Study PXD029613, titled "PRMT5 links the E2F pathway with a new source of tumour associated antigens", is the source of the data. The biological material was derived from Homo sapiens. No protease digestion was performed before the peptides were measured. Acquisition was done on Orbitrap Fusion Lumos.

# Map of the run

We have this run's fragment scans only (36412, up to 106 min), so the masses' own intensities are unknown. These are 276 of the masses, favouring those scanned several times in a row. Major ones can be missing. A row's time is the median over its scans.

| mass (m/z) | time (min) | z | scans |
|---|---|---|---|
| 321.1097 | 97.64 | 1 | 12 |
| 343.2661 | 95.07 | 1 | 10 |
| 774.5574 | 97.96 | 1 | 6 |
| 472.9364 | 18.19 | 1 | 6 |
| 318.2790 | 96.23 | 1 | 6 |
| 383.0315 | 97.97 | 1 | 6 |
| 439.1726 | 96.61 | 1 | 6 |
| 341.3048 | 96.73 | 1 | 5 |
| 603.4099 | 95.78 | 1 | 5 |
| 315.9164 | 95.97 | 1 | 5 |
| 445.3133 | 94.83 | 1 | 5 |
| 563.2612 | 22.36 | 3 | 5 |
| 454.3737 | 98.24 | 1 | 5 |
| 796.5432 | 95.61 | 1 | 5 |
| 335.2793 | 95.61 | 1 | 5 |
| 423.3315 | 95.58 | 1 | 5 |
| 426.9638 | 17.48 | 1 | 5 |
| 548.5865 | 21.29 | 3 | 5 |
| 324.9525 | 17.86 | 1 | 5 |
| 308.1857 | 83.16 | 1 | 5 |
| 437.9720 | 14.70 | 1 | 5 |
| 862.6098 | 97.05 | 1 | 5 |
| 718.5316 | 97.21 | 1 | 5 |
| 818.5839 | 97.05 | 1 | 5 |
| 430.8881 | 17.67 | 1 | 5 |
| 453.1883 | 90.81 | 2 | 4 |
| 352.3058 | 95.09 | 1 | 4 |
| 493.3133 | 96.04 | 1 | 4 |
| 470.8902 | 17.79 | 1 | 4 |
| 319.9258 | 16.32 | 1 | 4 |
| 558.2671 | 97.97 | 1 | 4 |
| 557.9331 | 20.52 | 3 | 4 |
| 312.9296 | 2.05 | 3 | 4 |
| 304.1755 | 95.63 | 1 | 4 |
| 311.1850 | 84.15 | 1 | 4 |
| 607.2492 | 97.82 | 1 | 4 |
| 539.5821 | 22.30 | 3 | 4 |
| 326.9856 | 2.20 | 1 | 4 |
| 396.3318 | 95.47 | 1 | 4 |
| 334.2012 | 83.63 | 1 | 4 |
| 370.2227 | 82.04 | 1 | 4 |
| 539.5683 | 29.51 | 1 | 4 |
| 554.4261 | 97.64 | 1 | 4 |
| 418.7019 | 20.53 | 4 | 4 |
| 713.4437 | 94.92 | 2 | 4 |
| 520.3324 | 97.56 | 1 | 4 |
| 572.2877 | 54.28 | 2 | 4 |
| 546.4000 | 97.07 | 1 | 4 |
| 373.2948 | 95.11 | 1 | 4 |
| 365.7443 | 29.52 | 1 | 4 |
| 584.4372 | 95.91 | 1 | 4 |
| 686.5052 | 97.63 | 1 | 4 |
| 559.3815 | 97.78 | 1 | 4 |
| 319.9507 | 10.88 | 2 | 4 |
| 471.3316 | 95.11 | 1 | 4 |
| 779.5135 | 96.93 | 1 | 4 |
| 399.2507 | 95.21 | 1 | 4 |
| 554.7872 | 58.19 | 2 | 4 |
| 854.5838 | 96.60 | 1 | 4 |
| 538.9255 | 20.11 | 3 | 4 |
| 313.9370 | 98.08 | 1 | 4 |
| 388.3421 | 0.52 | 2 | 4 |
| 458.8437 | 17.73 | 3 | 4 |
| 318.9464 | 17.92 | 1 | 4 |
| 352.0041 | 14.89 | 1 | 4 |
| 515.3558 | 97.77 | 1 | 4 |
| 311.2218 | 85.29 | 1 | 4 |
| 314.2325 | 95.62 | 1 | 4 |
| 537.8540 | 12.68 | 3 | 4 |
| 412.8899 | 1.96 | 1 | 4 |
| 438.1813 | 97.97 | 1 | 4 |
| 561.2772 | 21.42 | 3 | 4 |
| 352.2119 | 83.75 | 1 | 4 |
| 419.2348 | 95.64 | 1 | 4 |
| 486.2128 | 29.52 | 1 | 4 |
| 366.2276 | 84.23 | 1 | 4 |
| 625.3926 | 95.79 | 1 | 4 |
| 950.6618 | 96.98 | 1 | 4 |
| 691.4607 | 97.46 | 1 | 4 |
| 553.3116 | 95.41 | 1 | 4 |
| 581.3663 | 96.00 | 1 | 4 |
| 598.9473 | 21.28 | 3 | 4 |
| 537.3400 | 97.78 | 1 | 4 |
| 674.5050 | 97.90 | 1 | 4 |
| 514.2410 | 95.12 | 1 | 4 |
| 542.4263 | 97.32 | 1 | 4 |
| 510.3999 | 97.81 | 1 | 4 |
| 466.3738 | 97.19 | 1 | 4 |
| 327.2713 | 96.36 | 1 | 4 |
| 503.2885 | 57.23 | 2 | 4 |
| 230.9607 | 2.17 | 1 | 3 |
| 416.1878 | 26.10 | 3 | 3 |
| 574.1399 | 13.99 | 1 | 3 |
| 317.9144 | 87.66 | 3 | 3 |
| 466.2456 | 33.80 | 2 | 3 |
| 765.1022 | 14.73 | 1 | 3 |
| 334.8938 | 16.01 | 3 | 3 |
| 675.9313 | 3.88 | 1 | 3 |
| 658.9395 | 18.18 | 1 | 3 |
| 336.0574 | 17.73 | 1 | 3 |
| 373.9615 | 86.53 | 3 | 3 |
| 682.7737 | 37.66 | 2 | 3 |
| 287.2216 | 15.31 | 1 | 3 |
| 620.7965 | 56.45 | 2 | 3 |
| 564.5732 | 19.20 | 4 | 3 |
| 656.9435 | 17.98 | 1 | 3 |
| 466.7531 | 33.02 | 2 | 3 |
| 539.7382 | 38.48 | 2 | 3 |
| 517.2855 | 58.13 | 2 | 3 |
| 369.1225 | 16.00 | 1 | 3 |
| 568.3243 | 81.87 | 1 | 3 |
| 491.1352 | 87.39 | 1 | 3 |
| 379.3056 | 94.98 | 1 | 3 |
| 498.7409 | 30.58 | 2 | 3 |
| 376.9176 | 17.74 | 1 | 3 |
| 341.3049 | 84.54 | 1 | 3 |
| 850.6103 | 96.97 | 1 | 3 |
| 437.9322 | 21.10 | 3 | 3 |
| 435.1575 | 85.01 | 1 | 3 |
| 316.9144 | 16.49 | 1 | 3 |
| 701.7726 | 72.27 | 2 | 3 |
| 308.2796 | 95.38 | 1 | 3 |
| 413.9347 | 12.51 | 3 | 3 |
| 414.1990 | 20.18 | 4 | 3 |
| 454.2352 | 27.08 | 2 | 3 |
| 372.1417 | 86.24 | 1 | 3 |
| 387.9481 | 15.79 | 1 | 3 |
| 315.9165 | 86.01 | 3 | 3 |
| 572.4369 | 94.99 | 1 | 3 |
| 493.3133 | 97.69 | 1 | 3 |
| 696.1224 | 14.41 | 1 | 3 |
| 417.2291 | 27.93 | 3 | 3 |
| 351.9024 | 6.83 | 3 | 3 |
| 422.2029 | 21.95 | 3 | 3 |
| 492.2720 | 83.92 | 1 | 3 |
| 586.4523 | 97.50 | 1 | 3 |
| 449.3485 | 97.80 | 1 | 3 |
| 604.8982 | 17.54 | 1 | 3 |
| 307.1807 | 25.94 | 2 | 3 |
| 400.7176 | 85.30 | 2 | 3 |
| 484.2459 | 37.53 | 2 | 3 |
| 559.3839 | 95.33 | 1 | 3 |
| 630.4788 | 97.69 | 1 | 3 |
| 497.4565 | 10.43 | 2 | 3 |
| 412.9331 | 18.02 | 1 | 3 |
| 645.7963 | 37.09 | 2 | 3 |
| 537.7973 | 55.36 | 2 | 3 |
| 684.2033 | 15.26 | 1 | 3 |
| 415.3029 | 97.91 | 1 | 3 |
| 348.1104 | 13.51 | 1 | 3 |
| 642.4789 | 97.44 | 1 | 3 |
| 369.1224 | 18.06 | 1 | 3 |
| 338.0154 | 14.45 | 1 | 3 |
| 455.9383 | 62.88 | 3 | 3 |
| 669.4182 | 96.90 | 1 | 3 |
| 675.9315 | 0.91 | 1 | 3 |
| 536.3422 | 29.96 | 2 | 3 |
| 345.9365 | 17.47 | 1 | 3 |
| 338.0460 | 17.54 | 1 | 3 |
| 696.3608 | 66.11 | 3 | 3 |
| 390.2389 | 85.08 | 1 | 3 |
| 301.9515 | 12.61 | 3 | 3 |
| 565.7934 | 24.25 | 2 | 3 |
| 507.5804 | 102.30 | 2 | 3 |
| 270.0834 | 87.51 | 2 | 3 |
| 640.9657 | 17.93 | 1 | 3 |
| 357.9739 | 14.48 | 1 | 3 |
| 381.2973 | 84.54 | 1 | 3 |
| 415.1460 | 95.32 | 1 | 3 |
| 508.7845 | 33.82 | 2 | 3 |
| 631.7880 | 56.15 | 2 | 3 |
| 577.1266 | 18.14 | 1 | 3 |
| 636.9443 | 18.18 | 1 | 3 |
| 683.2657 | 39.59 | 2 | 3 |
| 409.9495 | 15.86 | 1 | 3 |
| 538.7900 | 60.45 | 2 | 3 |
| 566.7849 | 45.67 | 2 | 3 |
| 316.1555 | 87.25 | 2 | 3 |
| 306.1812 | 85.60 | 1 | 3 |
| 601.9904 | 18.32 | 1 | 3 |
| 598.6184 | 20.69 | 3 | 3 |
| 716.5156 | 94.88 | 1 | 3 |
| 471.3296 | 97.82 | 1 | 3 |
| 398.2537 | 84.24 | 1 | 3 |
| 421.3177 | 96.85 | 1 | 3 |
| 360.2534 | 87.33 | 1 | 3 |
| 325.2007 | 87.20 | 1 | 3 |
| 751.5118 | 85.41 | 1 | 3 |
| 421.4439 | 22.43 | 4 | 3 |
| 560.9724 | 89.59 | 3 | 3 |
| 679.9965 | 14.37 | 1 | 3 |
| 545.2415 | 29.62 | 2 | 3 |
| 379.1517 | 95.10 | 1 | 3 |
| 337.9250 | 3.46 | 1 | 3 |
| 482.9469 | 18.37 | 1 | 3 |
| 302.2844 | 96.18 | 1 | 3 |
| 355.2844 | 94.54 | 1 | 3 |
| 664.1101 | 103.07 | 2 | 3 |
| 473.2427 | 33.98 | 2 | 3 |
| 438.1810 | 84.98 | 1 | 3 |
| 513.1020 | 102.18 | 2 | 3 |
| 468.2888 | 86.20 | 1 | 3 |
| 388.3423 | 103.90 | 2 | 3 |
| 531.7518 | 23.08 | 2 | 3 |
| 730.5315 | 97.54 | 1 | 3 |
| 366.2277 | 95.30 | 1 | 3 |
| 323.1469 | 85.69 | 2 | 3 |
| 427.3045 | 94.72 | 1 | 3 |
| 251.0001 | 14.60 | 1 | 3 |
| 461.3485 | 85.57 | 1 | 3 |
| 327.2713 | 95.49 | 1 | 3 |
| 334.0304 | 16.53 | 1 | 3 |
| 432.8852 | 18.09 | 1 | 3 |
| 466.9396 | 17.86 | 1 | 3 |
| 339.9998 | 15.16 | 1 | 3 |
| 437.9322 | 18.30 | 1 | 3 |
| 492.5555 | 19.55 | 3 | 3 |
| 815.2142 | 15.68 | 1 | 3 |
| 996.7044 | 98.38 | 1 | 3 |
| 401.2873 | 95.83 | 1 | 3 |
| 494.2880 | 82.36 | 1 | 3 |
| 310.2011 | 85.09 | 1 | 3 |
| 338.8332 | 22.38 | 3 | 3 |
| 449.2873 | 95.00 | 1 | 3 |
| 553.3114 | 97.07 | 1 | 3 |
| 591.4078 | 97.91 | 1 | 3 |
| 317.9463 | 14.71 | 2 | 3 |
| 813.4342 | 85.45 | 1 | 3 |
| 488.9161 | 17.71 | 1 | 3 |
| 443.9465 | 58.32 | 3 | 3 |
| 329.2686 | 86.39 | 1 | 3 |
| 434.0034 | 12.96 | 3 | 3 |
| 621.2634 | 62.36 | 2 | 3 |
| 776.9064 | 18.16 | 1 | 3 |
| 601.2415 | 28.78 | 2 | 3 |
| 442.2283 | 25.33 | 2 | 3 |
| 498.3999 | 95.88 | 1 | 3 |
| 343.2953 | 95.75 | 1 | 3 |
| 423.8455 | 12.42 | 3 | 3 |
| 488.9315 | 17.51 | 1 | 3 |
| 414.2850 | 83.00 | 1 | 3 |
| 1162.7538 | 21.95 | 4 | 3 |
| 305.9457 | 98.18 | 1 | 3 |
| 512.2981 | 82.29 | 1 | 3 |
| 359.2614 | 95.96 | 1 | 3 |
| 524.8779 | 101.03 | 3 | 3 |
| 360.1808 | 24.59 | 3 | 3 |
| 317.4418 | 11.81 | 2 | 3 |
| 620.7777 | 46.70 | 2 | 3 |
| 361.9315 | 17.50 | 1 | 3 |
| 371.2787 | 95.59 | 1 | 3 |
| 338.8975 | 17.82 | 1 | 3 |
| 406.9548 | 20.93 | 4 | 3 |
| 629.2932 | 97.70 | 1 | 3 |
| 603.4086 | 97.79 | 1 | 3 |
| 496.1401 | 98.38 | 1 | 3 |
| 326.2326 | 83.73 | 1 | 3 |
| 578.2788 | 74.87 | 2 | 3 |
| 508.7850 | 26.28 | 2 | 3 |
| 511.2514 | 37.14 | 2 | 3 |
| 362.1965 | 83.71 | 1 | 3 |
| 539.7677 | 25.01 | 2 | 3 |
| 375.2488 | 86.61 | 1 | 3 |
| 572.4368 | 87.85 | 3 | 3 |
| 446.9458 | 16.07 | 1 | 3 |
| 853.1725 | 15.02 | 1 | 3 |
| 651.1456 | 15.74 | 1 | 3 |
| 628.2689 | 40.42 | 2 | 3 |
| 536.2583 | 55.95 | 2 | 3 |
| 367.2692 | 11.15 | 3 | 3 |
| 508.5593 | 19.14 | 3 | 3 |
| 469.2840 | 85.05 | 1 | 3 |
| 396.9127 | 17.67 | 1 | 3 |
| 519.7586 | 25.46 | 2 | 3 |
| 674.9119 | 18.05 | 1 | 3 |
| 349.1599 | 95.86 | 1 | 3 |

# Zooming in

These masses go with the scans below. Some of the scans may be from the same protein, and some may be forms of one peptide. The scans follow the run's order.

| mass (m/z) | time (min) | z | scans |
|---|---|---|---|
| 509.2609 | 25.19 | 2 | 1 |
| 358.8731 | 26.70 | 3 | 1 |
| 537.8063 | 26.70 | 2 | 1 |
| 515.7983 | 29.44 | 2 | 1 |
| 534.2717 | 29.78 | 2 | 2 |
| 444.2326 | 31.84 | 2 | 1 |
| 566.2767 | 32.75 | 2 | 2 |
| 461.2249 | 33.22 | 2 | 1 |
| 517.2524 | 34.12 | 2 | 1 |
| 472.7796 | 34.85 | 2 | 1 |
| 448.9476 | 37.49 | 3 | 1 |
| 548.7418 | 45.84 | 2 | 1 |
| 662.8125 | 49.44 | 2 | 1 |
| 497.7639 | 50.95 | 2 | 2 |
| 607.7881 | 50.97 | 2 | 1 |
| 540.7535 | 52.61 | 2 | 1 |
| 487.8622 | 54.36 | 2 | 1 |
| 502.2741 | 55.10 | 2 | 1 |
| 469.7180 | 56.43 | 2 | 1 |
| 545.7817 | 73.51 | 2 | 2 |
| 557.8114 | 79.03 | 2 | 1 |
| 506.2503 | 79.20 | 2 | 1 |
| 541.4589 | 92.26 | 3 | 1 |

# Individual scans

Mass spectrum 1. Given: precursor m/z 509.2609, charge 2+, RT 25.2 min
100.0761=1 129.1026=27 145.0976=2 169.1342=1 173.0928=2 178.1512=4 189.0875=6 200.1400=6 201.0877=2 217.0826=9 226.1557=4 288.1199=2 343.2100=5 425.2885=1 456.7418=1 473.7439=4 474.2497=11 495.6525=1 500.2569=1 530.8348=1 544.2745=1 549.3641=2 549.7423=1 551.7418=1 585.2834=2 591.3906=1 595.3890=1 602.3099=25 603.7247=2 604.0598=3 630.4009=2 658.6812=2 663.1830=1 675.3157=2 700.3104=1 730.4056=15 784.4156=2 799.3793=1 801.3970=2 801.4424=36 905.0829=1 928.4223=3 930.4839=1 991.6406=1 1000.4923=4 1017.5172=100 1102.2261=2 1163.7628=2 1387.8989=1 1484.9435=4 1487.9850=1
Top candidate: SEAKQMPRA
Est. probability: 0.99
From: Leucine-rich repeat-containing protein 41 (LRRC41, Q15345)
What each peak is:
| m/z | ion |
|---|---|
| 343.21 | y3 +PRA |
| 474.25 | y4 +M |
| 602.31 | y5 +Q |
| 730.41 | y6 +K |
| 801.44 | y7 +A |
| 930.48 | y8 +E |
| 217.08 | b2 +SE |
| 288.12 | b3 +A |
| 544.27 | b5 +KQ |
| 675.32 | b6 +M |
| 585.28 | y5-NH3 |
| 784.42 | y7-NH3 |
| 456.74 | y8-H2O++ |
| 189.09 | a2 |
| 500.26 | precursor-H2O++ |
| 1017.52 | precursor |

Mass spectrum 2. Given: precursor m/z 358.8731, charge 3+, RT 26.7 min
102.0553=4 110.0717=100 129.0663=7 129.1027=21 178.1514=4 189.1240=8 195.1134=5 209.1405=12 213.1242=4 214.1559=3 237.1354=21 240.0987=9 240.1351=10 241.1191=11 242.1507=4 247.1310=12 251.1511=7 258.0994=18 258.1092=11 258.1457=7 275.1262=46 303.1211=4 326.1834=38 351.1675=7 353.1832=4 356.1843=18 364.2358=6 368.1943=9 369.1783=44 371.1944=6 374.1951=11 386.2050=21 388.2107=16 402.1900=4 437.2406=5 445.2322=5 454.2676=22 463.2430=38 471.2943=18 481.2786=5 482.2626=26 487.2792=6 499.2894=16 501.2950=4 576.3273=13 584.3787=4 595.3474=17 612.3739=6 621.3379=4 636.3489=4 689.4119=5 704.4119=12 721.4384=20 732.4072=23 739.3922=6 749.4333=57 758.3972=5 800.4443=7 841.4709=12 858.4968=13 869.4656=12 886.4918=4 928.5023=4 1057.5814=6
Top candidate: KEQIIHHVA
Est. probability: 0.99
From: Ceramide synthase 2 (CERS2, Q96G23)
What each peak is:
| m/z | ion |
|---|---|
| 189.12 | y2 +VA |
| 326.18 | y3 +H |
| 463.24 | y4 +H |
| 576.33 | y5 +I |
| 689.41 | y6 +I |
| 258.15 | b2 +KE |
| 386.21 | b3 +Q |
| 499.29 | b4 +I |
| 612.37 | b5 +I |
| 749.43 | b6 +H |
| 886.49 | b7 +H |
| 445.23 | y4-H2O |
| 800.44 | y7-NH3 |
| 928.50 | y8-H2O |
| 240.14 | b2-H2O |
| 241.12 | b2-NH3 |
| 368.19 | b3-H2O |
| 369.18 | b3-NH3 |
| 481.28 | b4-H2O |
| 482.26 | b4-NH3 |
| 595.35 | b5-NH3 |
| 732.41 | b6-NH3 |
| 869.47 | b7-NH3 |
| 471.29 | a4 |
| 584.38 | a5 |
| 721.44 | a6 |
| 858.50 | a7 |
| 209.14 | internal-HV-CO |
| 214.16 | internal-QI-CO |
| 237.14 | internal-HV |
| 240.10 | internal-EQ-H2O |
| 242.15 | internal-QI |
| 247.13 | internal-HH-CO |
| 251.15 | internal-IH |
| 258.11 | internal-EQ |
| 275.13 | internal-HH |
| 353.18 | internal-EQI-H2O |
| 364.24 | internal-IIH |
| 371.19 | internal-EQI |
| 374.20 | internal-HHV |
| 388.21 | internal-IHH |
| 487.28 | internal-IHHV |
| 501.30 | internal-IIHH |
| 102.06 | imm. E |
| 110.07 | imm. H |

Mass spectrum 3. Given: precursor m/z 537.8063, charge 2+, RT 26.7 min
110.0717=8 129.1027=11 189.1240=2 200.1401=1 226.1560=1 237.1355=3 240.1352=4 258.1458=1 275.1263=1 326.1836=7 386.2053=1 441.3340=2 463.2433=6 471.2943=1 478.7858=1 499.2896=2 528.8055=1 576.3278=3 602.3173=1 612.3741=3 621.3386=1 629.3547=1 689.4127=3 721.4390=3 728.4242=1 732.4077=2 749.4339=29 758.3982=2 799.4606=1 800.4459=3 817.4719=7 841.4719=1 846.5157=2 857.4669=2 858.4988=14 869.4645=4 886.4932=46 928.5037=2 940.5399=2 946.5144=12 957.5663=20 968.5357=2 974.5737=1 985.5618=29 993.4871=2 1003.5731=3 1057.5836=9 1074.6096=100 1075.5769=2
The same neutral mass as scan 2, in a different charge state and at about the same time. The peaks in common include that scan's b5, b6, b7, y2, y3, y4, y5 and y6.
Top candidate: KEQIIHHVA
Est. probability: 0.99
From: Ceramide synthase 2 (CERS2, Q96G23)
What each peak is:
| m/z | ion |
|---|---|
| 189.12 | y2 +VA |
| 326.18 | y3 +H |
| 463.24 | y4 +H |
| 576.33 | y5 +I |
| 689.41 | y6 +I |
| 817.47 | y7 +Q |
| 946.51 | y8 +E |
| 258.15 | b2 +KE |
| 386.21 | b3 +Q |
| 499.29 | b4 +I |
| 612.37 | b5 +I |
| 749.43 | b6 +H |
| 886.49 | b7 +H |
| 985.56 | b8 +V |
| 800.45 | y7-NH3 |
| 928.50 | y8-H2O |
| 240.14 | b2-H2O |
| 732.41 | b6-NH3 |
| 869.46 | b7-NH3 |
| 968.54 | b8-NH3 |
| 471.29 | a4 |
| 721.44 | a6 |
| 858.50 | a7 |
| 957.57 | a8 |
| 528.81 | precursor-H2O++ |
| 1074.61 | precursor |
| 237.14 | internal-HV |
| 275.13 | internal-HH |
| 110.07 | imm. H |

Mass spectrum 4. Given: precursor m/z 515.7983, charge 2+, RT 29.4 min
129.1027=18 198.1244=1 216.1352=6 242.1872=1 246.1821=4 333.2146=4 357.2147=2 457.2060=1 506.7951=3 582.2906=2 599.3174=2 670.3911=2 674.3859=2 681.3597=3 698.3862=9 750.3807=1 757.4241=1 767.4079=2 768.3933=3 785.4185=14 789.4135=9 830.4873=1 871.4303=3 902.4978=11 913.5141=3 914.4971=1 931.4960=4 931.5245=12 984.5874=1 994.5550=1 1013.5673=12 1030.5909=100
Top candidate: KLDNQVSKV
Est. probability: 0.99
From: Afadin- and alpha-actinin-binding protein (SSX2IP, Q9Y2D8)
What each peak is:
| m/z | ion |
|---|---|
| 246.18 | y2 +KV |
| 333.21 | y3 +S |
| 674.39 | y6 +NQV |
| 789.41 | y7 +D |
| 902.50 | y8 +L |
| 242.19 | b2 +KL |
| 357.21 | b3 +D |
| 599.32 | b5 +NQ |
| 698.39 | b6 +V |
| 785.42 | b7 +S |
| 913.51 | b8 +K |
| 582.29 | b5-NH3 |
| 681.36 | b6-NH3 |
| 767.41 | b7-H2O |
| 768.39 | b7-NH3 |
| 670.39 | a6 |
| 757.42 | a7 |
| 506.80 | precursor-H2O++ |
| 1030.59 | precursor |
| 457.21 | internal-DNQV |

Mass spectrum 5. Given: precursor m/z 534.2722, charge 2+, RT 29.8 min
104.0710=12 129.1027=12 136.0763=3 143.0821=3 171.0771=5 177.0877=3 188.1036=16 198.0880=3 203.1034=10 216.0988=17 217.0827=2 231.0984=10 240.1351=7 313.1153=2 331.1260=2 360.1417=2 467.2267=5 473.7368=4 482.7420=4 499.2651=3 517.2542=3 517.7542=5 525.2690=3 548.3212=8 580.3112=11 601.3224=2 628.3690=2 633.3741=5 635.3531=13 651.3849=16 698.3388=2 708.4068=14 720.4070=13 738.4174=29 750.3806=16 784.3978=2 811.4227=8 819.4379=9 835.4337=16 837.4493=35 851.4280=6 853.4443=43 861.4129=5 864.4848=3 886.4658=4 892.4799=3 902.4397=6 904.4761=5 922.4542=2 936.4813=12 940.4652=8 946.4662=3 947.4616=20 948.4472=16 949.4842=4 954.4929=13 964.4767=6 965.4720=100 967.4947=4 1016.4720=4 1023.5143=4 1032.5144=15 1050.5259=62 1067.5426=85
Top candidate: TEEKIREY
Est. probability: 0.90
From: Heterogeneous nuclear ribonucleoprotein A/B (HNRNPAB, Q99729)
What each peak is:
| m/z | ion |
|---|---|
| 467.23 | y3 +REY |
| 580.31 | y4 +I |
| 708.41 | y5 +K |
| 837.45 | y6 +E |
| 231.10 | b2 +TE |
| 360.14 | b3 +E |
| 601.32 | b5 +KI |
| 886.47 | b7 +RE |
| 819.44 | y6-H2O |
| 203.10 | a2 |
| 525.27 | precursor-H2O++ |
| 1067.54 | precursor |
| 136.08 | imm. Y |
Apparently also in the isolation window: KELEKTYSA [z=2] - y2 177.09, b5 628.37, y6 698.34, y7 811.42, b7 892.48, y8 940.47

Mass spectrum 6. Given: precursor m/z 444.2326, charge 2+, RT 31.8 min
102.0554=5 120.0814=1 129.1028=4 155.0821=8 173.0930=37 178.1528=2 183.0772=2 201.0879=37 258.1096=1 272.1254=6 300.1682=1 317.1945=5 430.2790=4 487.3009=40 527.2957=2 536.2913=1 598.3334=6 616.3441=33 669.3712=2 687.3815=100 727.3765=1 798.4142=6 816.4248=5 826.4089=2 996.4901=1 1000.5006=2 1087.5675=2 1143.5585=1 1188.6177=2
Top candidate: AEAEGLRAA
Est. probability: 0.99
From: Coiled-coil alpha-helical rod protein 1 (CCHCR1, Q8TD31)
What each peak is:
| m/z | ion |
|---|---|
| 317.19 | y3 +RAA |
| 430.28 | y4 +L |
| 487.30 | y5 +G |
| 616.34 | y6 +E |
| 687.38 | y7 +A |
| 816.42 | y8 +E |
| 201.09 | b2 +AE |
| 272.13 | b3 +A |
| 727.38 | b7 |
| 798.41 | b8 +A |
| 300.17 | y3-NH3 |
| 598.33 | y6-H2O |
| 669.37 | y7-H2O |
| 183.08 | b2-H2O |
| 173.09 | a2 |
| 258.11 | internal-AEG |
| 102.06 | imm. E |

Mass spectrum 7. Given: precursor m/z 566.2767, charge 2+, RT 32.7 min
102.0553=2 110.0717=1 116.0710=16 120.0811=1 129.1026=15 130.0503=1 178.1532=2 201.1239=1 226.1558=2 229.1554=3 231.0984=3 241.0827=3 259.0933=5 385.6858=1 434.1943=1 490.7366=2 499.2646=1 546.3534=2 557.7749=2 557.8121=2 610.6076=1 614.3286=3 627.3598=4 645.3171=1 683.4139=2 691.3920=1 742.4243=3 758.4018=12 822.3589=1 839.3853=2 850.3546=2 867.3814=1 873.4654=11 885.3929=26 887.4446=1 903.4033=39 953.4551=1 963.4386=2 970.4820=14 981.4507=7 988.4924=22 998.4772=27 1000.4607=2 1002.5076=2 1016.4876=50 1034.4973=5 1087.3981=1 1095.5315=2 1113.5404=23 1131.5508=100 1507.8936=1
Top candidate: EEMKRNDLP
Est. probability: 0.99
From: eIF5-mimic protein 1 (BZW2, Q9Y6E2)
What each peak is:
| m/z | ion |
|---|---|
| 116.07 | y1 +P |
| 229.16 | y2 +L |
| 614.33 | y5 +RND |
| 742.42 | y6 +K |
| 873.47 | y7 +M |
| 1002.51 | y8 +E |
| 259.09 | b2 +EE |
| 903.40 | b7 |
| 1016.49 | b8 +L |
| 241.08 | b2-H2O |
| 385.69 | b6-H2O++ |
| 885.39 | b7-H2O |
| 998.48 | b8-H2O |
| 102.06 | a1 |
| 231.10 | a2 |
| 988.49 | a8 |
| 1131.55 | precursor |
| 499.26 | internal-RNDL |

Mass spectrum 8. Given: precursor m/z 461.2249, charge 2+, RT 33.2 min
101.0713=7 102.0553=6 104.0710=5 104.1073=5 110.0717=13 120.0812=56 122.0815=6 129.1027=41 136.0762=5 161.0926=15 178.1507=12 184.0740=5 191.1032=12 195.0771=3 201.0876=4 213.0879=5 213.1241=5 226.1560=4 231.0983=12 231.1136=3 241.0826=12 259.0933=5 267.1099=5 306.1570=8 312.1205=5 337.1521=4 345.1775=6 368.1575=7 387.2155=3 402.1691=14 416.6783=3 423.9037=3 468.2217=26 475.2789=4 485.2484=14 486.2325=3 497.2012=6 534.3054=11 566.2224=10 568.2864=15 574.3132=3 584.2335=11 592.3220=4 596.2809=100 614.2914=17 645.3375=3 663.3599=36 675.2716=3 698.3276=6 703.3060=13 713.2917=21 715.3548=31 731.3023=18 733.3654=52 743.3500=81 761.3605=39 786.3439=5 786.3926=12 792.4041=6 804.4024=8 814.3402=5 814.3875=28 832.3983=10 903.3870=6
Top candidate: EEARQFAA
Est. probability: 0.99
From: UBX domain-containing protein 4 (UBXN4, Q92575)
What each peak is:
| m/z | ion |
|---|---|
| 161.09 | y2 +AA |
| 592.32 | y5 +RQF |
| 663.36 | y6 +A |
| 792.40 | y7 +E |
| 259.09 | b2 +EE |
| 486.23 | b4 +AR |
| 614.29 | b5 +Q |
| 761.36 | b6 +F |
| 832.40 | b7 +A |
| 241.08 | b2-H2O |
| 312.12 | b3-H2O |
| 468.22 | b4-H2O |
| 596.28 | b5-H2O |
| 743.35 | b6-H2O |
| 814.39 | b7-H2O |
| 102.06 | a1 |
| 231.10 | a2 |
| 733.37 | a6 |
| 804.40 | a7 |
| 201.09 | internal-EA |
| 485.25 | internal-EARQ |
| 101.07 | imm. Q |
| 120.08 | imm. F |

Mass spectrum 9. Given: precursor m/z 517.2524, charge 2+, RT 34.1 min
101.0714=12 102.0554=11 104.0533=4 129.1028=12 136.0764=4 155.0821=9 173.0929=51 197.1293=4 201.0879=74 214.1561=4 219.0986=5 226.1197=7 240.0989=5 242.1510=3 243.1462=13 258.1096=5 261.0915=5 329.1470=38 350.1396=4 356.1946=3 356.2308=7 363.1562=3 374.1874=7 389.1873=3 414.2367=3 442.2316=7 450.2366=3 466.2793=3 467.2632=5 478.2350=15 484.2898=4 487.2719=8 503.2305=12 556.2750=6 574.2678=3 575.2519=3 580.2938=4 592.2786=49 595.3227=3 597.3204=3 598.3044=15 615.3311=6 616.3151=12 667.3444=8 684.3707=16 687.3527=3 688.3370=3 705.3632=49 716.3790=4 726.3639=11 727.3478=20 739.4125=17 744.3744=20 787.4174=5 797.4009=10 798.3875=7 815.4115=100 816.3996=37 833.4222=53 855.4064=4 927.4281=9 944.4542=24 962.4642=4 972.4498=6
Top candidate: AEQINKMEA
Est. probability: 0.99
From: Pinin (PNN, Q9H307)
What each peak is:
| m/z | ion |
|---|---|
| 219.10 | y2 +EA |
| 350.14 | y3 +M |
| 478.24 | y4 +K |
| 592.28 | y5 +N |
| 705.36 | y6 +I |
| 833.42 | y7 +Q |
| 962.46 | y8 +E |
| 201.09 | b2 +AE |
| 329.15 | b3 +Q |
| 442.23 | b4 +I |
| 556.28 | b5 +N |
| 684.37 | b6 +K |
| 815.41 | b7 +M |
| 944.45 | b8 +E |
| 574.27 | y5-H2O |
| 575.25 | y5-NH3 |
| 687.35 | y6-H2O |
| 688.34 | y6-NH3 |
| 816.40 | y7-NH3 |
| 667.34 | b6-NH3 |
| 797.40 | b7-H2O |
| 798.39 | b7-NH3 |
| 927.43 | b8-NH3 |
| 173.09 | a2 |
| 414.24 | a4 |
| 787.42 | a7 |
| 214.16 | internal-QI-CO |
| 240.10 | internal-EQ-H2O |
| 242.15 | internal-QI |
| 243.15 | internal-NK |
| 258.11 | internal-EQ |
| 261.09 | internal-ME |
| 356.19 | internal-QIN |
| 356.23 | internal-INK |
| 374.19 | internal-NKM |
| 389.19 | internal-KME |
| 484.29 | internal-QINK |
| 487.27 | internal-INKM |
| 503.23 | internal-NKME |
| 101.07 | imm. Q |
| 102.06 | imm. E |
| 104.05 | imm. M |

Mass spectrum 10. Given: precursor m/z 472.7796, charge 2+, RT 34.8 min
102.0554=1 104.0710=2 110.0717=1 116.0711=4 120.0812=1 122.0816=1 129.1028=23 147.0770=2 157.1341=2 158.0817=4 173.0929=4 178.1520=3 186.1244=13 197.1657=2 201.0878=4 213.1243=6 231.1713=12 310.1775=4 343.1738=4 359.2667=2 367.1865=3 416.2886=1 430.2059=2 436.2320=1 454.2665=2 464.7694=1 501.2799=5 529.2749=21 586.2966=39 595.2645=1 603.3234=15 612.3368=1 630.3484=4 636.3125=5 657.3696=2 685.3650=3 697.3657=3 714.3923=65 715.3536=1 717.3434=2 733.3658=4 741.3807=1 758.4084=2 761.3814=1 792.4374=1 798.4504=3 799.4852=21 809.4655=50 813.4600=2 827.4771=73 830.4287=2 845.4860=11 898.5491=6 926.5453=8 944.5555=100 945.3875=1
Top candidate: RADSVGKLV
Est. probability: 0.99
From: DNA replication licensing factor MCM7 (MCM7, P33993)
What each peak is:
| m/z | ion |
|---|---|
| 231.17 | y2 +LV |
| 359.27 | y3 +K |
| 416.29 | y4 +G |
| 343.17 | b3 +RAD |
| 430.21 | b4 +S |
| 529.27 | b5 +V |
| 586.30 | b6 +G |
| 714.39 | b7 +K |
| 827.48 | b8 +L |
| 697.37 | b7-NH3 |
| 809.47 | b8-H2O |
| 501.28 | a5 |
| 799.49 | a8 |
| 944.56 | precursor |
| 186.12 | internal-GK |

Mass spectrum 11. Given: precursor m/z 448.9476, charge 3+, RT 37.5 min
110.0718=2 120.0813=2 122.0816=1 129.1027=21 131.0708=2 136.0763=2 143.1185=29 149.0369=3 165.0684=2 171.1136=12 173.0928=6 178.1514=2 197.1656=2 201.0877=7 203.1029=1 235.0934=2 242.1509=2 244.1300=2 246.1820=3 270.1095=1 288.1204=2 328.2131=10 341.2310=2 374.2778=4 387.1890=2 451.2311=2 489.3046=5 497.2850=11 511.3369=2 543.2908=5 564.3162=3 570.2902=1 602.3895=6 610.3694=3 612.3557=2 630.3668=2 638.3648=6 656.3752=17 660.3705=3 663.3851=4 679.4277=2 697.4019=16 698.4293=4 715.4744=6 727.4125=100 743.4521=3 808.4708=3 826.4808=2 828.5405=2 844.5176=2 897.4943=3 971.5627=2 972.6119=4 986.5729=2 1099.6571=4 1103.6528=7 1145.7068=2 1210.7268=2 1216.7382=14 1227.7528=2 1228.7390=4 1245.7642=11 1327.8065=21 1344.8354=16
Top candidate: KLMKEILDKKV
Est. probability: 0.99
From: Heat shock protein HSP 90-beta (HSP90AB1, P08238) (or a close relative)
What each peak is:
| m/z | ion |
|---|---|
| 246.18 | y2 +KV |
| 374.28 | y3 +K |
| 489.30 | y4 +D |
| 602.39 | y5 +L |
| 715.47 | y6 +I |
| 844.52 | y7 +E |
| 972.61 | y8 +K |
| 1103.65 | y9 +M |
| 1216.74 | y10 +L |
| 630.37 | b5 |
| 743.45 | b6 +I |
| 971.56 | b8 +LD |
| 1099.66 | b9 +K |
| 1227.75 | b10 +K |
| 612.36 | b5-H2O |
| 1210.73 | b10-NH3 |
| 1344.84 | precursor |

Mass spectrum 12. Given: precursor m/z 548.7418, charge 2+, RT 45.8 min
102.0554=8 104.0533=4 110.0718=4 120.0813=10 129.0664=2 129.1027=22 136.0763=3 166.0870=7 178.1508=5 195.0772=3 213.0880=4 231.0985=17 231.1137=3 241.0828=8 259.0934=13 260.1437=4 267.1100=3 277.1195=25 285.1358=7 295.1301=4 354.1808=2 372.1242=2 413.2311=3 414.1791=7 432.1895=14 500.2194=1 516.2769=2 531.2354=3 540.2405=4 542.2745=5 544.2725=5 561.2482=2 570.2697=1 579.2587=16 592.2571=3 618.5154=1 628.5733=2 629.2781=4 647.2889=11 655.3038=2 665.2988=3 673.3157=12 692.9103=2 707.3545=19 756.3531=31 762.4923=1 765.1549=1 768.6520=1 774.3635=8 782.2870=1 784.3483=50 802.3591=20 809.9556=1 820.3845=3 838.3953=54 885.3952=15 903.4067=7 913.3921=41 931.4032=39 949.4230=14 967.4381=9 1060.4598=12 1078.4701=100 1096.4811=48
Top candidate: EEMKFHEF
Est. probability: 0.99
From: Hypoxia-inducible factor 1-alpha inhibitor (HIF1AN, Q9NWT6)
What each peak is:
| m/z | ion |
|---|---|
| 166.09 | y1 +F |
| 295.13 | y2 +E |
| 432.19 | y3 +H |
| 579.26 | y4 +F |
| 707.35 | y5 +K |
| 354.18 | y5++ |
| 838.40 | y6 +M |
| 967.44 | y7 +E |
| 259.09 | b2 +EE |
| 665.30 | b5 +MKF |
| 802.36 | b6 +H |
| 931.40 | b7 +E |
| 277.12 | y2-H2O |
| 414.18 | y3-H2O |
| 561.25 | y4-H2O |
| 820.38 | y6-H2O |
| 949.42 | y7-H2O |
| 241.08 | b2-H2O |
| 372.12 | b3-H2O |
| 500.22 | b4-H2O |
| 647.29 | b5-H2O |
| 784.35 | b6-H2O |
| 913.39 | b7-H2O |
| 102.06 | a1 |
| 231.10 | a2 |
| 774.36 | a6 |
| 903.41 | a7 |
| 1096.48 | precursor |
| 260.14 | internal-MK |
| 267.11 | internal-HE |
| 285.14 | internal-FH |
| 413.23 | internal-KFH |
| 542.27 | internal-KFHE |
| 544.27 | internal-MKFH |
| 104.05 | imm. M |
| 110.07 | imm. H |
| 120.08 | imm. F |

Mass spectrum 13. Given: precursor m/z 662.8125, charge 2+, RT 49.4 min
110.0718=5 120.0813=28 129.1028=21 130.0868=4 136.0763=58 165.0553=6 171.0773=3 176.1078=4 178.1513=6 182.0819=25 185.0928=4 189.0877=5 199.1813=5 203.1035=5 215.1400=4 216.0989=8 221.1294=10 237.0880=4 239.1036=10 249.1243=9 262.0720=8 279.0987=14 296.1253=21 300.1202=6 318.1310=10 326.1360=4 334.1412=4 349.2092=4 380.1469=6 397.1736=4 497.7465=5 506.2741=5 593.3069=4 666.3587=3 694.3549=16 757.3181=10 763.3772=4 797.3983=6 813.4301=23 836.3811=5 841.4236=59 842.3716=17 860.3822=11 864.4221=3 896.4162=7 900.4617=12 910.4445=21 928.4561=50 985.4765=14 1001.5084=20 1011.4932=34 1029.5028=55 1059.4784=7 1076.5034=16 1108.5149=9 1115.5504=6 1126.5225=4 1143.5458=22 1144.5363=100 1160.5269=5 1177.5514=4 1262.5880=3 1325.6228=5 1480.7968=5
Top candidate: FTTRSTFSTNY
Est. probability: 0.99
From: Keratin, type I cytoskeletal 18 (KRT18, P05783) (or a close relative)
What each peak is:
| m/z | ion |
|---|---|
| 182.08 | y1 +Y |
| 296.13 | y2 +N |
| 397.17 | y3 +T |
| 1076.50 | y9 |
| 1177.55 | y10 +T |
| 249.12 | b2 +FT |
| 506.27 | b4 +TR |
| 593.31 | b5 +S |
| 694.35 | b6 +T |
| 841.42 | b7 +F |
| 928.46 | b8 +S |
| 1029.50 | b9 +T |
| 1143.55 | b10 +N |
| 279.10 | y2-NH3 |
| 380.15 | y3-NH3 |
| 1059.48 | y9-NH3 |
| 1160.53 | y10-NH3 |
| 910.44 | b8-H2O |
| 1011.49 | b9-H2O |
| 1126.52 | b10-NH3 |
| 221.13 | a2 |
| 666.36 | a6 |
| 813.43 | a7 |
| 900.46 | a8 |
| 1001.51 | a9 |
| 1115.55 | a10 |
| 171.08 | internal-ST-H2O |
| 185.09 | internal-TT-H2O |
| 189.09 | internal-ST |
| 203.10 | internal-TT |
| 216.10 | internal-TN |
| 120.08 | imm. F |
| 136.08 | imm. Y |

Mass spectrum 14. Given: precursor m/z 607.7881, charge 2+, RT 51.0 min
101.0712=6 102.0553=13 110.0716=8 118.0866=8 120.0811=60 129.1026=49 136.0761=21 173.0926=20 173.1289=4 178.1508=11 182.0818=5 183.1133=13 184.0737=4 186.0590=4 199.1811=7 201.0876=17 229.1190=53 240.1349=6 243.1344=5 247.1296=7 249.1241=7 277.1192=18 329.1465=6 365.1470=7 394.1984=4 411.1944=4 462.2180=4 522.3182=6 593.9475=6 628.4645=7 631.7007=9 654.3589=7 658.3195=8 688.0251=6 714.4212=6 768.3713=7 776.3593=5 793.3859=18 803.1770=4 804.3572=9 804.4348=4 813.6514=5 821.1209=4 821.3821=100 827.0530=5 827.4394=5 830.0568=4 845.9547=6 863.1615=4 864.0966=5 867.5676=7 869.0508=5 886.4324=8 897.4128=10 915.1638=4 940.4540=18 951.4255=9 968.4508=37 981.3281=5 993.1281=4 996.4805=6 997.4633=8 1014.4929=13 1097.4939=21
Top candidate: AEQKSNYFEV
Est. probability: 0.95
From: E3 ubiquitin-protein ligase DTX3L (DTX3L, Q8TDB6)
What each peak is:
| m/z | ion |
|---|---|
| 118.09 | y1 +V |
| 247.13 | y2 +E |
| 394.20 | y3 +F |
| 886.43 | y7 |
| 1014.49 | y8 +Q |
| 201.09 | b2 +AE |
| 329.15 | b3 +Q |
| 658.32 | b6 +KSN |
| 821.38 | b7 +Y |
| 411.19 | b7++ |
| 968.45 | b8 +F |
| 1097.49 | b9 +E |
| 229.12 | y2-H2O |
| 996.48 | y8-H2O |
| 997.46 | y8-NH3 |
| 804.36 | b7-NH3 |
| 951.43 | b8-NH3 |
| 173.09 | a2 |
| 793.39 | a7 |
| 940.45 | a8 |
| 249.12 | internal-FE-CO |
| 277.12 | internal-FE |
| 365.15 | internal-SNY |
| 101.07 | imm. Q |
| 102.06 | imm. E |
| 120.08 | imm. F |
| 136.08 | imm. Y |

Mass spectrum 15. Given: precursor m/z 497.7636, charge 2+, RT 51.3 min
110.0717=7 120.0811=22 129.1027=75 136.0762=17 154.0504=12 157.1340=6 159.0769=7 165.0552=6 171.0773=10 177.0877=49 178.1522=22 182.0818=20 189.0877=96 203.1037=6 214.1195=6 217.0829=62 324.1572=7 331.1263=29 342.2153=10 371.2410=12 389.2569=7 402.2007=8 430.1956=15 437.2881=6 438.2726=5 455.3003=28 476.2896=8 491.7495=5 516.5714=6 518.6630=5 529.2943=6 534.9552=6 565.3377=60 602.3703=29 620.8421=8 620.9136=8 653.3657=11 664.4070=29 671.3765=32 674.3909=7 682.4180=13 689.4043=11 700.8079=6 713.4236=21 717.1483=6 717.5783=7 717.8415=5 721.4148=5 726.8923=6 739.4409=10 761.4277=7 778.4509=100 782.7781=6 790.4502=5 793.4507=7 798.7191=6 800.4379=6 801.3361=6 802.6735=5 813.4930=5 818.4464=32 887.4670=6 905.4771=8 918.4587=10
Top candidate: SENVKLFSA
Est. probability: 0.99
From: Afadin- and alpha-actinin-binding protein (SSX2IP, Q9Y2D8)
What each peak is:
| m/z | ion |
|---|---|
| 177.09 | y2 +SA |
| 324.16 | y3 +F |
| 565.34 | y5 +KL |
| 664.41 | y6 +V |
| 778.45 | y7 +N |
| 217.08 | b2 +SE |
| 331.13 | b3 +N |
| 430.20 | b4 +V |
| 671.38 | b6 +KL |
| 818.45 | b7 +F |
| 905.48 | b8 +S |
| 159.08 | y2-H2O |
| 761.43 | y7-NH3 |
| 653.37 | b6-H2O |
| 800.44 | b7-H2O |
| 887.47 | b8-H2O |
| 189.09 | a2 |
| 402.20 | a4 |
| 790.45 | a7 |
| 214.12 | internal-NV |
| 342.22 | internal-NVK |
| 389.26 | internal-KLF |
| 455.30 | internal-NVKL |
| 476.29 | internal-KLFS |
| 120.08 | imm. F |

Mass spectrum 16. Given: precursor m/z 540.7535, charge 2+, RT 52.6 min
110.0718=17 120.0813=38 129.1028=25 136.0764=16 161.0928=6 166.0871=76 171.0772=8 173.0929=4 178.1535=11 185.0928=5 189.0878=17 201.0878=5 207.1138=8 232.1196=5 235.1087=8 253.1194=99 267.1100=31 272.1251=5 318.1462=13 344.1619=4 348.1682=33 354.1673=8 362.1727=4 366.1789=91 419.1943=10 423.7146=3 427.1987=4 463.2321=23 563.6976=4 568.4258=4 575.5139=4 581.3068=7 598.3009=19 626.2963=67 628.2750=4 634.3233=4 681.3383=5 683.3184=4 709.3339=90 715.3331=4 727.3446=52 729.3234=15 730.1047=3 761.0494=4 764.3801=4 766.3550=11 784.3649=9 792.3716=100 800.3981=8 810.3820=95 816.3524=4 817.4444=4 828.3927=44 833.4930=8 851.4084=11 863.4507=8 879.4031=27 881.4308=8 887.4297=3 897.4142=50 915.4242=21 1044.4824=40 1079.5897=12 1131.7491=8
Top candidate: HEVPYTTSF
Est. probability: 0.99
From: Serine/threonine-protein kinase Nek9 (NEK9, Q8TD19)
What each peak is:
| m/z | ion |
|---|---|
| 166.09 | y1 +F |
| 253.12 | y2 +S |
| 354.17 | y3 +T |
| 715.33 | y6 +PYT |
| 267.11 | b2 +HE |
| 366.18 | b3 +V |
| 463.23 | b4 +P |
| 232.12 | b4++ |
| 626.30 | b5 +Y |
| 727.34 | b6 +T |
| 828.39 | b7 +T |
| 915.42 | b8 +S |
| 235.11 | y2-H2O |
| 348.17 | b3-H2O |
| 709.33 | b6-H2O |
| 810.38 | b7-H2O |
| 897.41 | b8-H2O |
| 598.30 | a5 |
| 800.40 | a7 |
| 887.43 | a8 |
| 161.09 | internal-TS-CO |
| 171.08 | internal-TS-H2O |
| 189.09 | internal-TS |
| 344.16 | internal-PYT-H2O |
| 362.17 | internal-PYT |
| 110.07 | imm. H |
| 120.08 | imm. F |
| 136.08 | imm. Y |

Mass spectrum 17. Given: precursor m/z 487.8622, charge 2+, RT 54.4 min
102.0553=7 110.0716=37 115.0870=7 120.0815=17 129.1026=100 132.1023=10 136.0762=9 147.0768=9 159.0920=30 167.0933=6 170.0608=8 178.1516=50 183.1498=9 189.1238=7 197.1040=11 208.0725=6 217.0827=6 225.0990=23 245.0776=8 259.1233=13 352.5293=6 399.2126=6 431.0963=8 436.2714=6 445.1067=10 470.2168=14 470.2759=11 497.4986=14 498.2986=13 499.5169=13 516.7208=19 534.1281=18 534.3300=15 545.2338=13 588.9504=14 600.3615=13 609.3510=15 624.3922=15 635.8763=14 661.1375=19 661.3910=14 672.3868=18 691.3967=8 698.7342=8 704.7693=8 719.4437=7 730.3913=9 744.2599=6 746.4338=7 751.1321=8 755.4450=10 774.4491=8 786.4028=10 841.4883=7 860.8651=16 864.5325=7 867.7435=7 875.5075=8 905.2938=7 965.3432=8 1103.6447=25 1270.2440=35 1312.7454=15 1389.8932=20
Top candidate: no confident match

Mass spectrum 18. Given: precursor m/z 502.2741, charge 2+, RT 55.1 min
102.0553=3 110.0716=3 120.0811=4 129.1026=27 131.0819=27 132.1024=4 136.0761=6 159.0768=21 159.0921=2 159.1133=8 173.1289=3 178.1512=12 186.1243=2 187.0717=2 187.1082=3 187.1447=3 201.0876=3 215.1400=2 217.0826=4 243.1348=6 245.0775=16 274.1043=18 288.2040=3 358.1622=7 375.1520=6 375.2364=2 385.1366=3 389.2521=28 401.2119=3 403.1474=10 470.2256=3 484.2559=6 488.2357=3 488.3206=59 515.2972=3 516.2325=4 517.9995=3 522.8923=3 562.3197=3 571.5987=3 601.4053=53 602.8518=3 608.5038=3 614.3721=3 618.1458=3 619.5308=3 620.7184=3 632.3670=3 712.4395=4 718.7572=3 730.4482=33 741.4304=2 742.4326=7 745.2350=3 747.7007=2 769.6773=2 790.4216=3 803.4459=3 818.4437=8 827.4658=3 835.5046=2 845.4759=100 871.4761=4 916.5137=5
Top candidate: SADELVTRI
Est. probability: 0.99
From: UBX domain-containing protein 4 (UBXN4, Q92575)
What each peak is:
| m/z | ion |
|---|---|
| 132.10 | y1 +I |
| 288.20 | y2 +R |
| 389.25 | y3 +T |
| 488.32 | y4 +V |
| 601.41 | y5 +L |
| 730.45 | y6 +E |
| 845.48 | y7 +D |
| 916.51 | y8 +A |
| 159.08 | b2 +SA |
| 274.10 | b3 +D |
| 403.15 | b4 +E |
| 516.23 | b5 +L |
| 712.44 | y6-H2O |
| 827.47 | y7-H2O |
| 385.14 | b4-H2O |
| 131.08 | a2 |
| 375.15 | a4 |
| 488.24 | a5 |
| 187.07 | internal-AD |
| 215.14 | internal-EL-CO |
| 217.08 | internal-DE-CO |
| 243.13 | internal-EL |
| 245.08 | internal-DE |
| 358.16 | internal-DEL |
| 102.06 | imm. E |

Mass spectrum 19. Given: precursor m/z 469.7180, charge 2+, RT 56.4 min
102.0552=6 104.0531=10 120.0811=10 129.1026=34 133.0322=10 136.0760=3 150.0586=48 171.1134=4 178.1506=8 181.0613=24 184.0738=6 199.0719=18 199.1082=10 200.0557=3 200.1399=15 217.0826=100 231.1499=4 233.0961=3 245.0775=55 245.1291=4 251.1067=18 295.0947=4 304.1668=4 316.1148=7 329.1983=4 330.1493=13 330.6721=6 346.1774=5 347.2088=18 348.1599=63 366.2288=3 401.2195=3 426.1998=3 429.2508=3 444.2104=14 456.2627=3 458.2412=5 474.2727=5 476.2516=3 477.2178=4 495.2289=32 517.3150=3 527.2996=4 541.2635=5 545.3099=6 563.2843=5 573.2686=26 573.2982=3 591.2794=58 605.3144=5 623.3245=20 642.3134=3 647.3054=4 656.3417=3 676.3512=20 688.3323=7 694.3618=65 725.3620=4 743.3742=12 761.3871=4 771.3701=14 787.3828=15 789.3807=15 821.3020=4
Top candidate: DEAKFPTM
Est. probability: 0.99
From: Protein kinase C delta type (PRKCD, Q05655)
What each peak is:
| m/z | ion |
|---|---|
| 150.06 | y1 +M |
| 251.11 | y2 +T |
| 348.16 | y3 +P |
| 495.23 | y4 +F |
| 623.32 | y5 +K |
| 694.36 | y6 +A |
| 245.08 | b2 +DE |
| 316.11 | b3 +A |
| 444.21 | b4 +K |
| 591.28 | b5 +F |
| 688.33 | b6 +P |
| 789.38 | b7 +T |
| 233.10 | y2-H2O |
| 330.15 | y3-H2O |
| 477.22 | y4-H2O |
| 605.31 | y5-H2O |
| 676.35 | y6-H2O |
| 426.20 | b4-H2O |
| 573.27 | b5-H2O |
| 771.37 | b7-H2O |
| 217.08 | a2 |
| 563.28 | a5 |
| 761.39 | a7 |
| 171.11 | internal-PT-CO |
| 199.11 | internal-PT |
| 200.14 | internal-AK |
| 245.13 | internal-FP |
| 346.18 | internal-FPT |
| 347.21 | internal-AKF |
| 474.27 | internal-KFPT |
| 476.25 | internal-EAKF |
| 102.06 | imm. E |
| 104.05 | imm. M |
| 120.08 | imm. F |

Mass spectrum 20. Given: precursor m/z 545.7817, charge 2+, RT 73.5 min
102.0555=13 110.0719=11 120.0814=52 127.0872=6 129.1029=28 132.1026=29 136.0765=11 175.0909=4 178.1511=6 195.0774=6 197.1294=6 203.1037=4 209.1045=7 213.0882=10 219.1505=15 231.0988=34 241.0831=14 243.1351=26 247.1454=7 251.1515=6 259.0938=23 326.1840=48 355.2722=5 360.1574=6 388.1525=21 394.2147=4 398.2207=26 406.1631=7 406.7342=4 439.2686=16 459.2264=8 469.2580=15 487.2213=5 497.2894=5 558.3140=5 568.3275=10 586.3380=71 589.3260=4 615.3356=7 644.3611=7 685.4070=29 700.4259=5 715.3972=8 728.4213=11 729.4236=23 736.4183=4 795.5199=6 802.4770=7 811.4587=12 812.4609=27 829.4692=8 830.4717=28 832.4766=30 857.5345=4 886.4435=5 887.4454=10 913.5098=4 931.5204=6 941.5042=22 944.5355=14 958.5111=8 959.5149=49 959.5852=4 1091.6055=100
Top candidate: EEFVFIHAV
Est. probability: 0.99
From: Heterogeneous nuclear ribonucleoprotein U-like protein 2 (HNRNPUL2, Q1KMD3)
What each peak is:
| m/z | ion |
|---|---|
| 326.18 | y3 +HAV |
| 439.27 | y4 +I |
| 586.34 | y5 +F |
| 685.41 | y6 +V |
| 832.48 | y7 +F |
| 259.09 | b2 +EE |
| 406.16 | b3 +F |
| 241.08 | b2-H2O |
| 388.15 | b3-H2O |
| 487.22 | b4-H2O |
| 102.06 | a1 |
| 231.10 | a2 |
| 394.21 | internal-FVF |
| 398.22 | internal-FIH |
| 469.26 | internal-FIHA |
| 497.29 | internal-VFIH |
| 110.07 | imm. H |
| 120.08 | imm. F |

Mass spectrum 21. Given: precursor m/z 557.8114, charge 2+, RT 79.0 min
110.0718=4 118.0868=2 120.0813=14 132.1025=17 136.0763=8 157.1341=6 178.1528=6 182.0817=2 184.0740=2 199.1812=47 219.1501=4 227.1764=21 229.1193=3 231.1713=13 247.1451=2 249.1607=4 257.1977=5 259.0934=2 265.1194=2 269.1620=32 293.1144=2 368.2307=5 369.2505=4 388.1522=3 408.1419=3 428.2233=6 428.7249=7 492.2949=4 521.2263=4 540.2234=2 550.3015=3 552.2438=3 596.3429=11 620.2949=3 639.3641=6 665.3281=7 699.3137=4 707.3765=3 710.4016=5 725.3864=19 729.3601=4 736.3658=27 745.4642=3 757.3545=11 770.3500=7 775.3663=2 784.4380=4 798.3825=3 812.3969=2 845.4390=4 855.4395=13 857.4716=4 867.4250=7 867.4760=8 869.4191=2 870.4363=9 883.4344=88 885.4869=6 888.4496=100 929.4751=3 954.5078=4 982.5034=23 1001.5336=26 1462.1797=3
Top candidate: ILYEDLVHI
Est. probability: 0.99
From: Protein FAM171A2 (FAM171A2, A8MVW0)
What each peak is:
| m/z | ion |
|---|---|
| 132.10 | y1 +I |
| 269.16 | y2 +H |
| 368.23 | y3 +V |
| 596.34 | y5 +DL |
| 725.39 | y6 +E |
| 888.45 | y7 +Y |
| 1001.53 | y8 +L |
| 227.18 | b2 +IL |
| 707.38 | y6-H2O |
| 870.44 | y7-H2O |
| 199.18 | a2 |
| 229.12 | internal-DL |
| 265.12 | internal-YE-CO |
| 293.11 | internal-YE |
| 408.14 | internal-YED |
| 521.23 | internal-LYED |
| 110.07 | imm. H |
| 136.08 | imm. Y |

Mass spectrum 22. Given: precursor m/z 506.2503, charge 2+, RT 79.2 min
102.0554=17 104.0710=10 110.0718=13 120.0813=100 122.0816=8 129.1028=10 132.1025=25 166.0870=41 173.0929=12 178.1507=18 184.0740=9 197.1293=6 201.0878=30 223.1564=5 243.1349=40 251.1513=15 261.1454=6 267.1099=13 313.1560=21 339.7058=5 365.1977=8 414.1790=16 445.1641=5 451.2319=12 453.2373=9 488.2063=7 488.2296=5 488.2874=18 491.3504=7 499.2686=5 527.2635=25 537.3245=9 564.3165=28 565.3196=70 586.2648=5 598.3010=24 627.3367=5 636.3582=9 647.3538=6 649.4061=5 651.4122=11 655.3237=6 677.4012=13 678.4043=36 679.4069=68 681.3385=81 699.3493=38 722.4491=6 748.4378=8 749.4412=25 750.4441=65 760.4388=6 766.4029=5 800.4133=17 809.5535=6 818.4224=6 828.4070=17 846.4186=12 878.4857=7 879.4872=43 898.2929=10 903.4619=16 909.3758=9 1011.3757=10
Top candidate: HEFIATFF
Est. probability: 0.95
From: Protein kinase C delta type (PRKCD, Q05655)
What each peak is:
| m/z | ion |
|---|---|
| 166.09 | y1 +F |
| 313.16 | y2 +F |
| 267.11 | b2 +HE |
| 414.18 | b3 +F |
| 527.26 | b4 +I |
| 598.30 | b5 +A |
| 699.35 | b6 +T |
| 846.42 | b7 +F |
| 681.34 | b6-H2O |
| 828.41 | b7-H2O |
| 499.27 | a4 |
| 818.42 | a7 |
| 102.06 | imm. E |
| 110.07 | imm. H |
| 120.08 | imm. F |

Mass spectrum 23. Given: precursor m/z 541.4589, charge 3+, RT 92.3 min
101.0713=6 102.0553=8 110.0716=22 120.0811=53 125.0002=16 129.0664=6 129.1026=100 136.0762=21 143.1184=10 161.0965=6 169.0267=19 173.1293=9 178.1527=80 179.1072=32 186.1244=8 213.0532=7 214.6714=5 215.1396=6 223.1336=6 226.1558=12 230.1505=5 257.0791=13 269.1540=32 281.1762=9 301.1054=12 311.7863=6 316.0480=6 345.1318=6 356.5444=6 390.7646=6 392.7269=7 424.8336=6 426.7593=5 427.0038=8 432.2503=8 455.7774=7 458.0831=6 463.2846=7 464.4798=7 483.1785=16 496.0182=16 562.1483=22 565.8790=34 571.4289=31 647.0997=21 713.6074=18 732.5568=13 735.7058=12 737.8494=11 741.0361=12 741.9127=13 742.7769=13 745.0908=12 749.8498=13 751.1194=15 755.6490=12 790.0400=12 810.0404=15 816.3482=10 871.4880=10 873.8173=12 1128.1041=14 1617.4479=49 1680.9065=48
Top candidate: unidentified

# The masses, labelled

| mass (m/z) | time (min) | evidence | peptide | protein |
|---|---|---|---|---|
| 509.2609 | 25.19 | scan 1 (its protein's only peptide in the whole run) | SEAKQMPRA | LRRC41 (rests on one peptide) |
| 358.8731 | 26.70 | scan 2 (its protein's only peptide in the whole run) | KEQIIHHVA | CERS2 (rests on one peptide) |
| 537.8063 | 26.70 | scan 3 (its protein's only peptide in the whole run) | KEQIIHHVA | CERS2 (rests on one peptide) |
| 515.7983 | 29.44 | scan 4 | KLDNQVSKV | SSX2IP |
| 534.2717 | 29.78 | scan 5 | TEEKIREY | HNRNPAB |
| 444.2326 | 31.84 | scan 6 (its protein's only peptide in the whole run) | AEAEGLRAA | CCHCR1 (rests on one peptide) |
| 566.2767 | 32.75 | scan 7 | EEMKRNDLP | BZW2 |
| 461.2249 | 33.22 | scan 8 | EEARQFAA | UBXN4 |
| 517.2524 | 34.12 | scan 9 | AEQINKMEA | PNN |
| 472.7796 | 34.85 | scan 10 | RADSVGKLV | MCM7 |
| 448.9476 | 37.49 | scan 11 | KLMKEILDKKV | HSP90AB1 (or a close relative) |
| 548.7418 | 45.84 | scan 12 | EEMKFHEF | HIF1AN |
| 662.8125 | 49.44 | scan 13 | FTTRSTFSTNY | KRT18 (or a close relative) |
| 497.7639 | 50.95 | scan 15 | SENVKLFSA | SSX2IP |
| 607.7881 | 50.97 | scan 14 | AEQKSNYFEV | DTX3L |
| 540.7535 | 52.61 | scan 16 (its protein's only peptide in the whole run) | HEVPYTTSF | NEK9 (rests on one peptide) |
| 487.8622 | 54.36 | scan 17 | unlabelled | - |
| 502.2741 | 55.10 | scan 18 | SADELVTRI | UBXN4 |
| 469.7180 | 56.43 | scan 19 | DEAKFPTM | PRKCD |
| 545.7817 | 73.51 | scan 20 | EEFVFIHAV | HNRNPUL2 |
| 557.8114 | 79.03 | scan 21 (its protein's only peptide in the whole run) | ILYEDLVHI | FAM171A2 (rests on one peptide) |
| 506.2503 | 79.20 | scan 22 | HEFIATFF | PRKCD |
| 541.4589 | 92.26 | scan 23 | unlabelled | - |

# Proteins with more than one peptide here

- Scans 4 and 15: 2 peptides of Afadin- and alpha-actinin-binding protein (SSX2IP, Q9Y2D8). These scans cover residues 355-363 and 490-498 of its 614 residues.
- Scans 8 and 18: 2 peptides of UBX domain-containing protein 4 (UBXN4, Q92575). These scans cover residues 98-106 and 343-350 of its 508 residues.
- Scans 19 and 22: 2 peptides of Protein kinase C delta type (PRKCD, Q05655). These scans cover residues 135-142 and 159-166 of its 676 residues.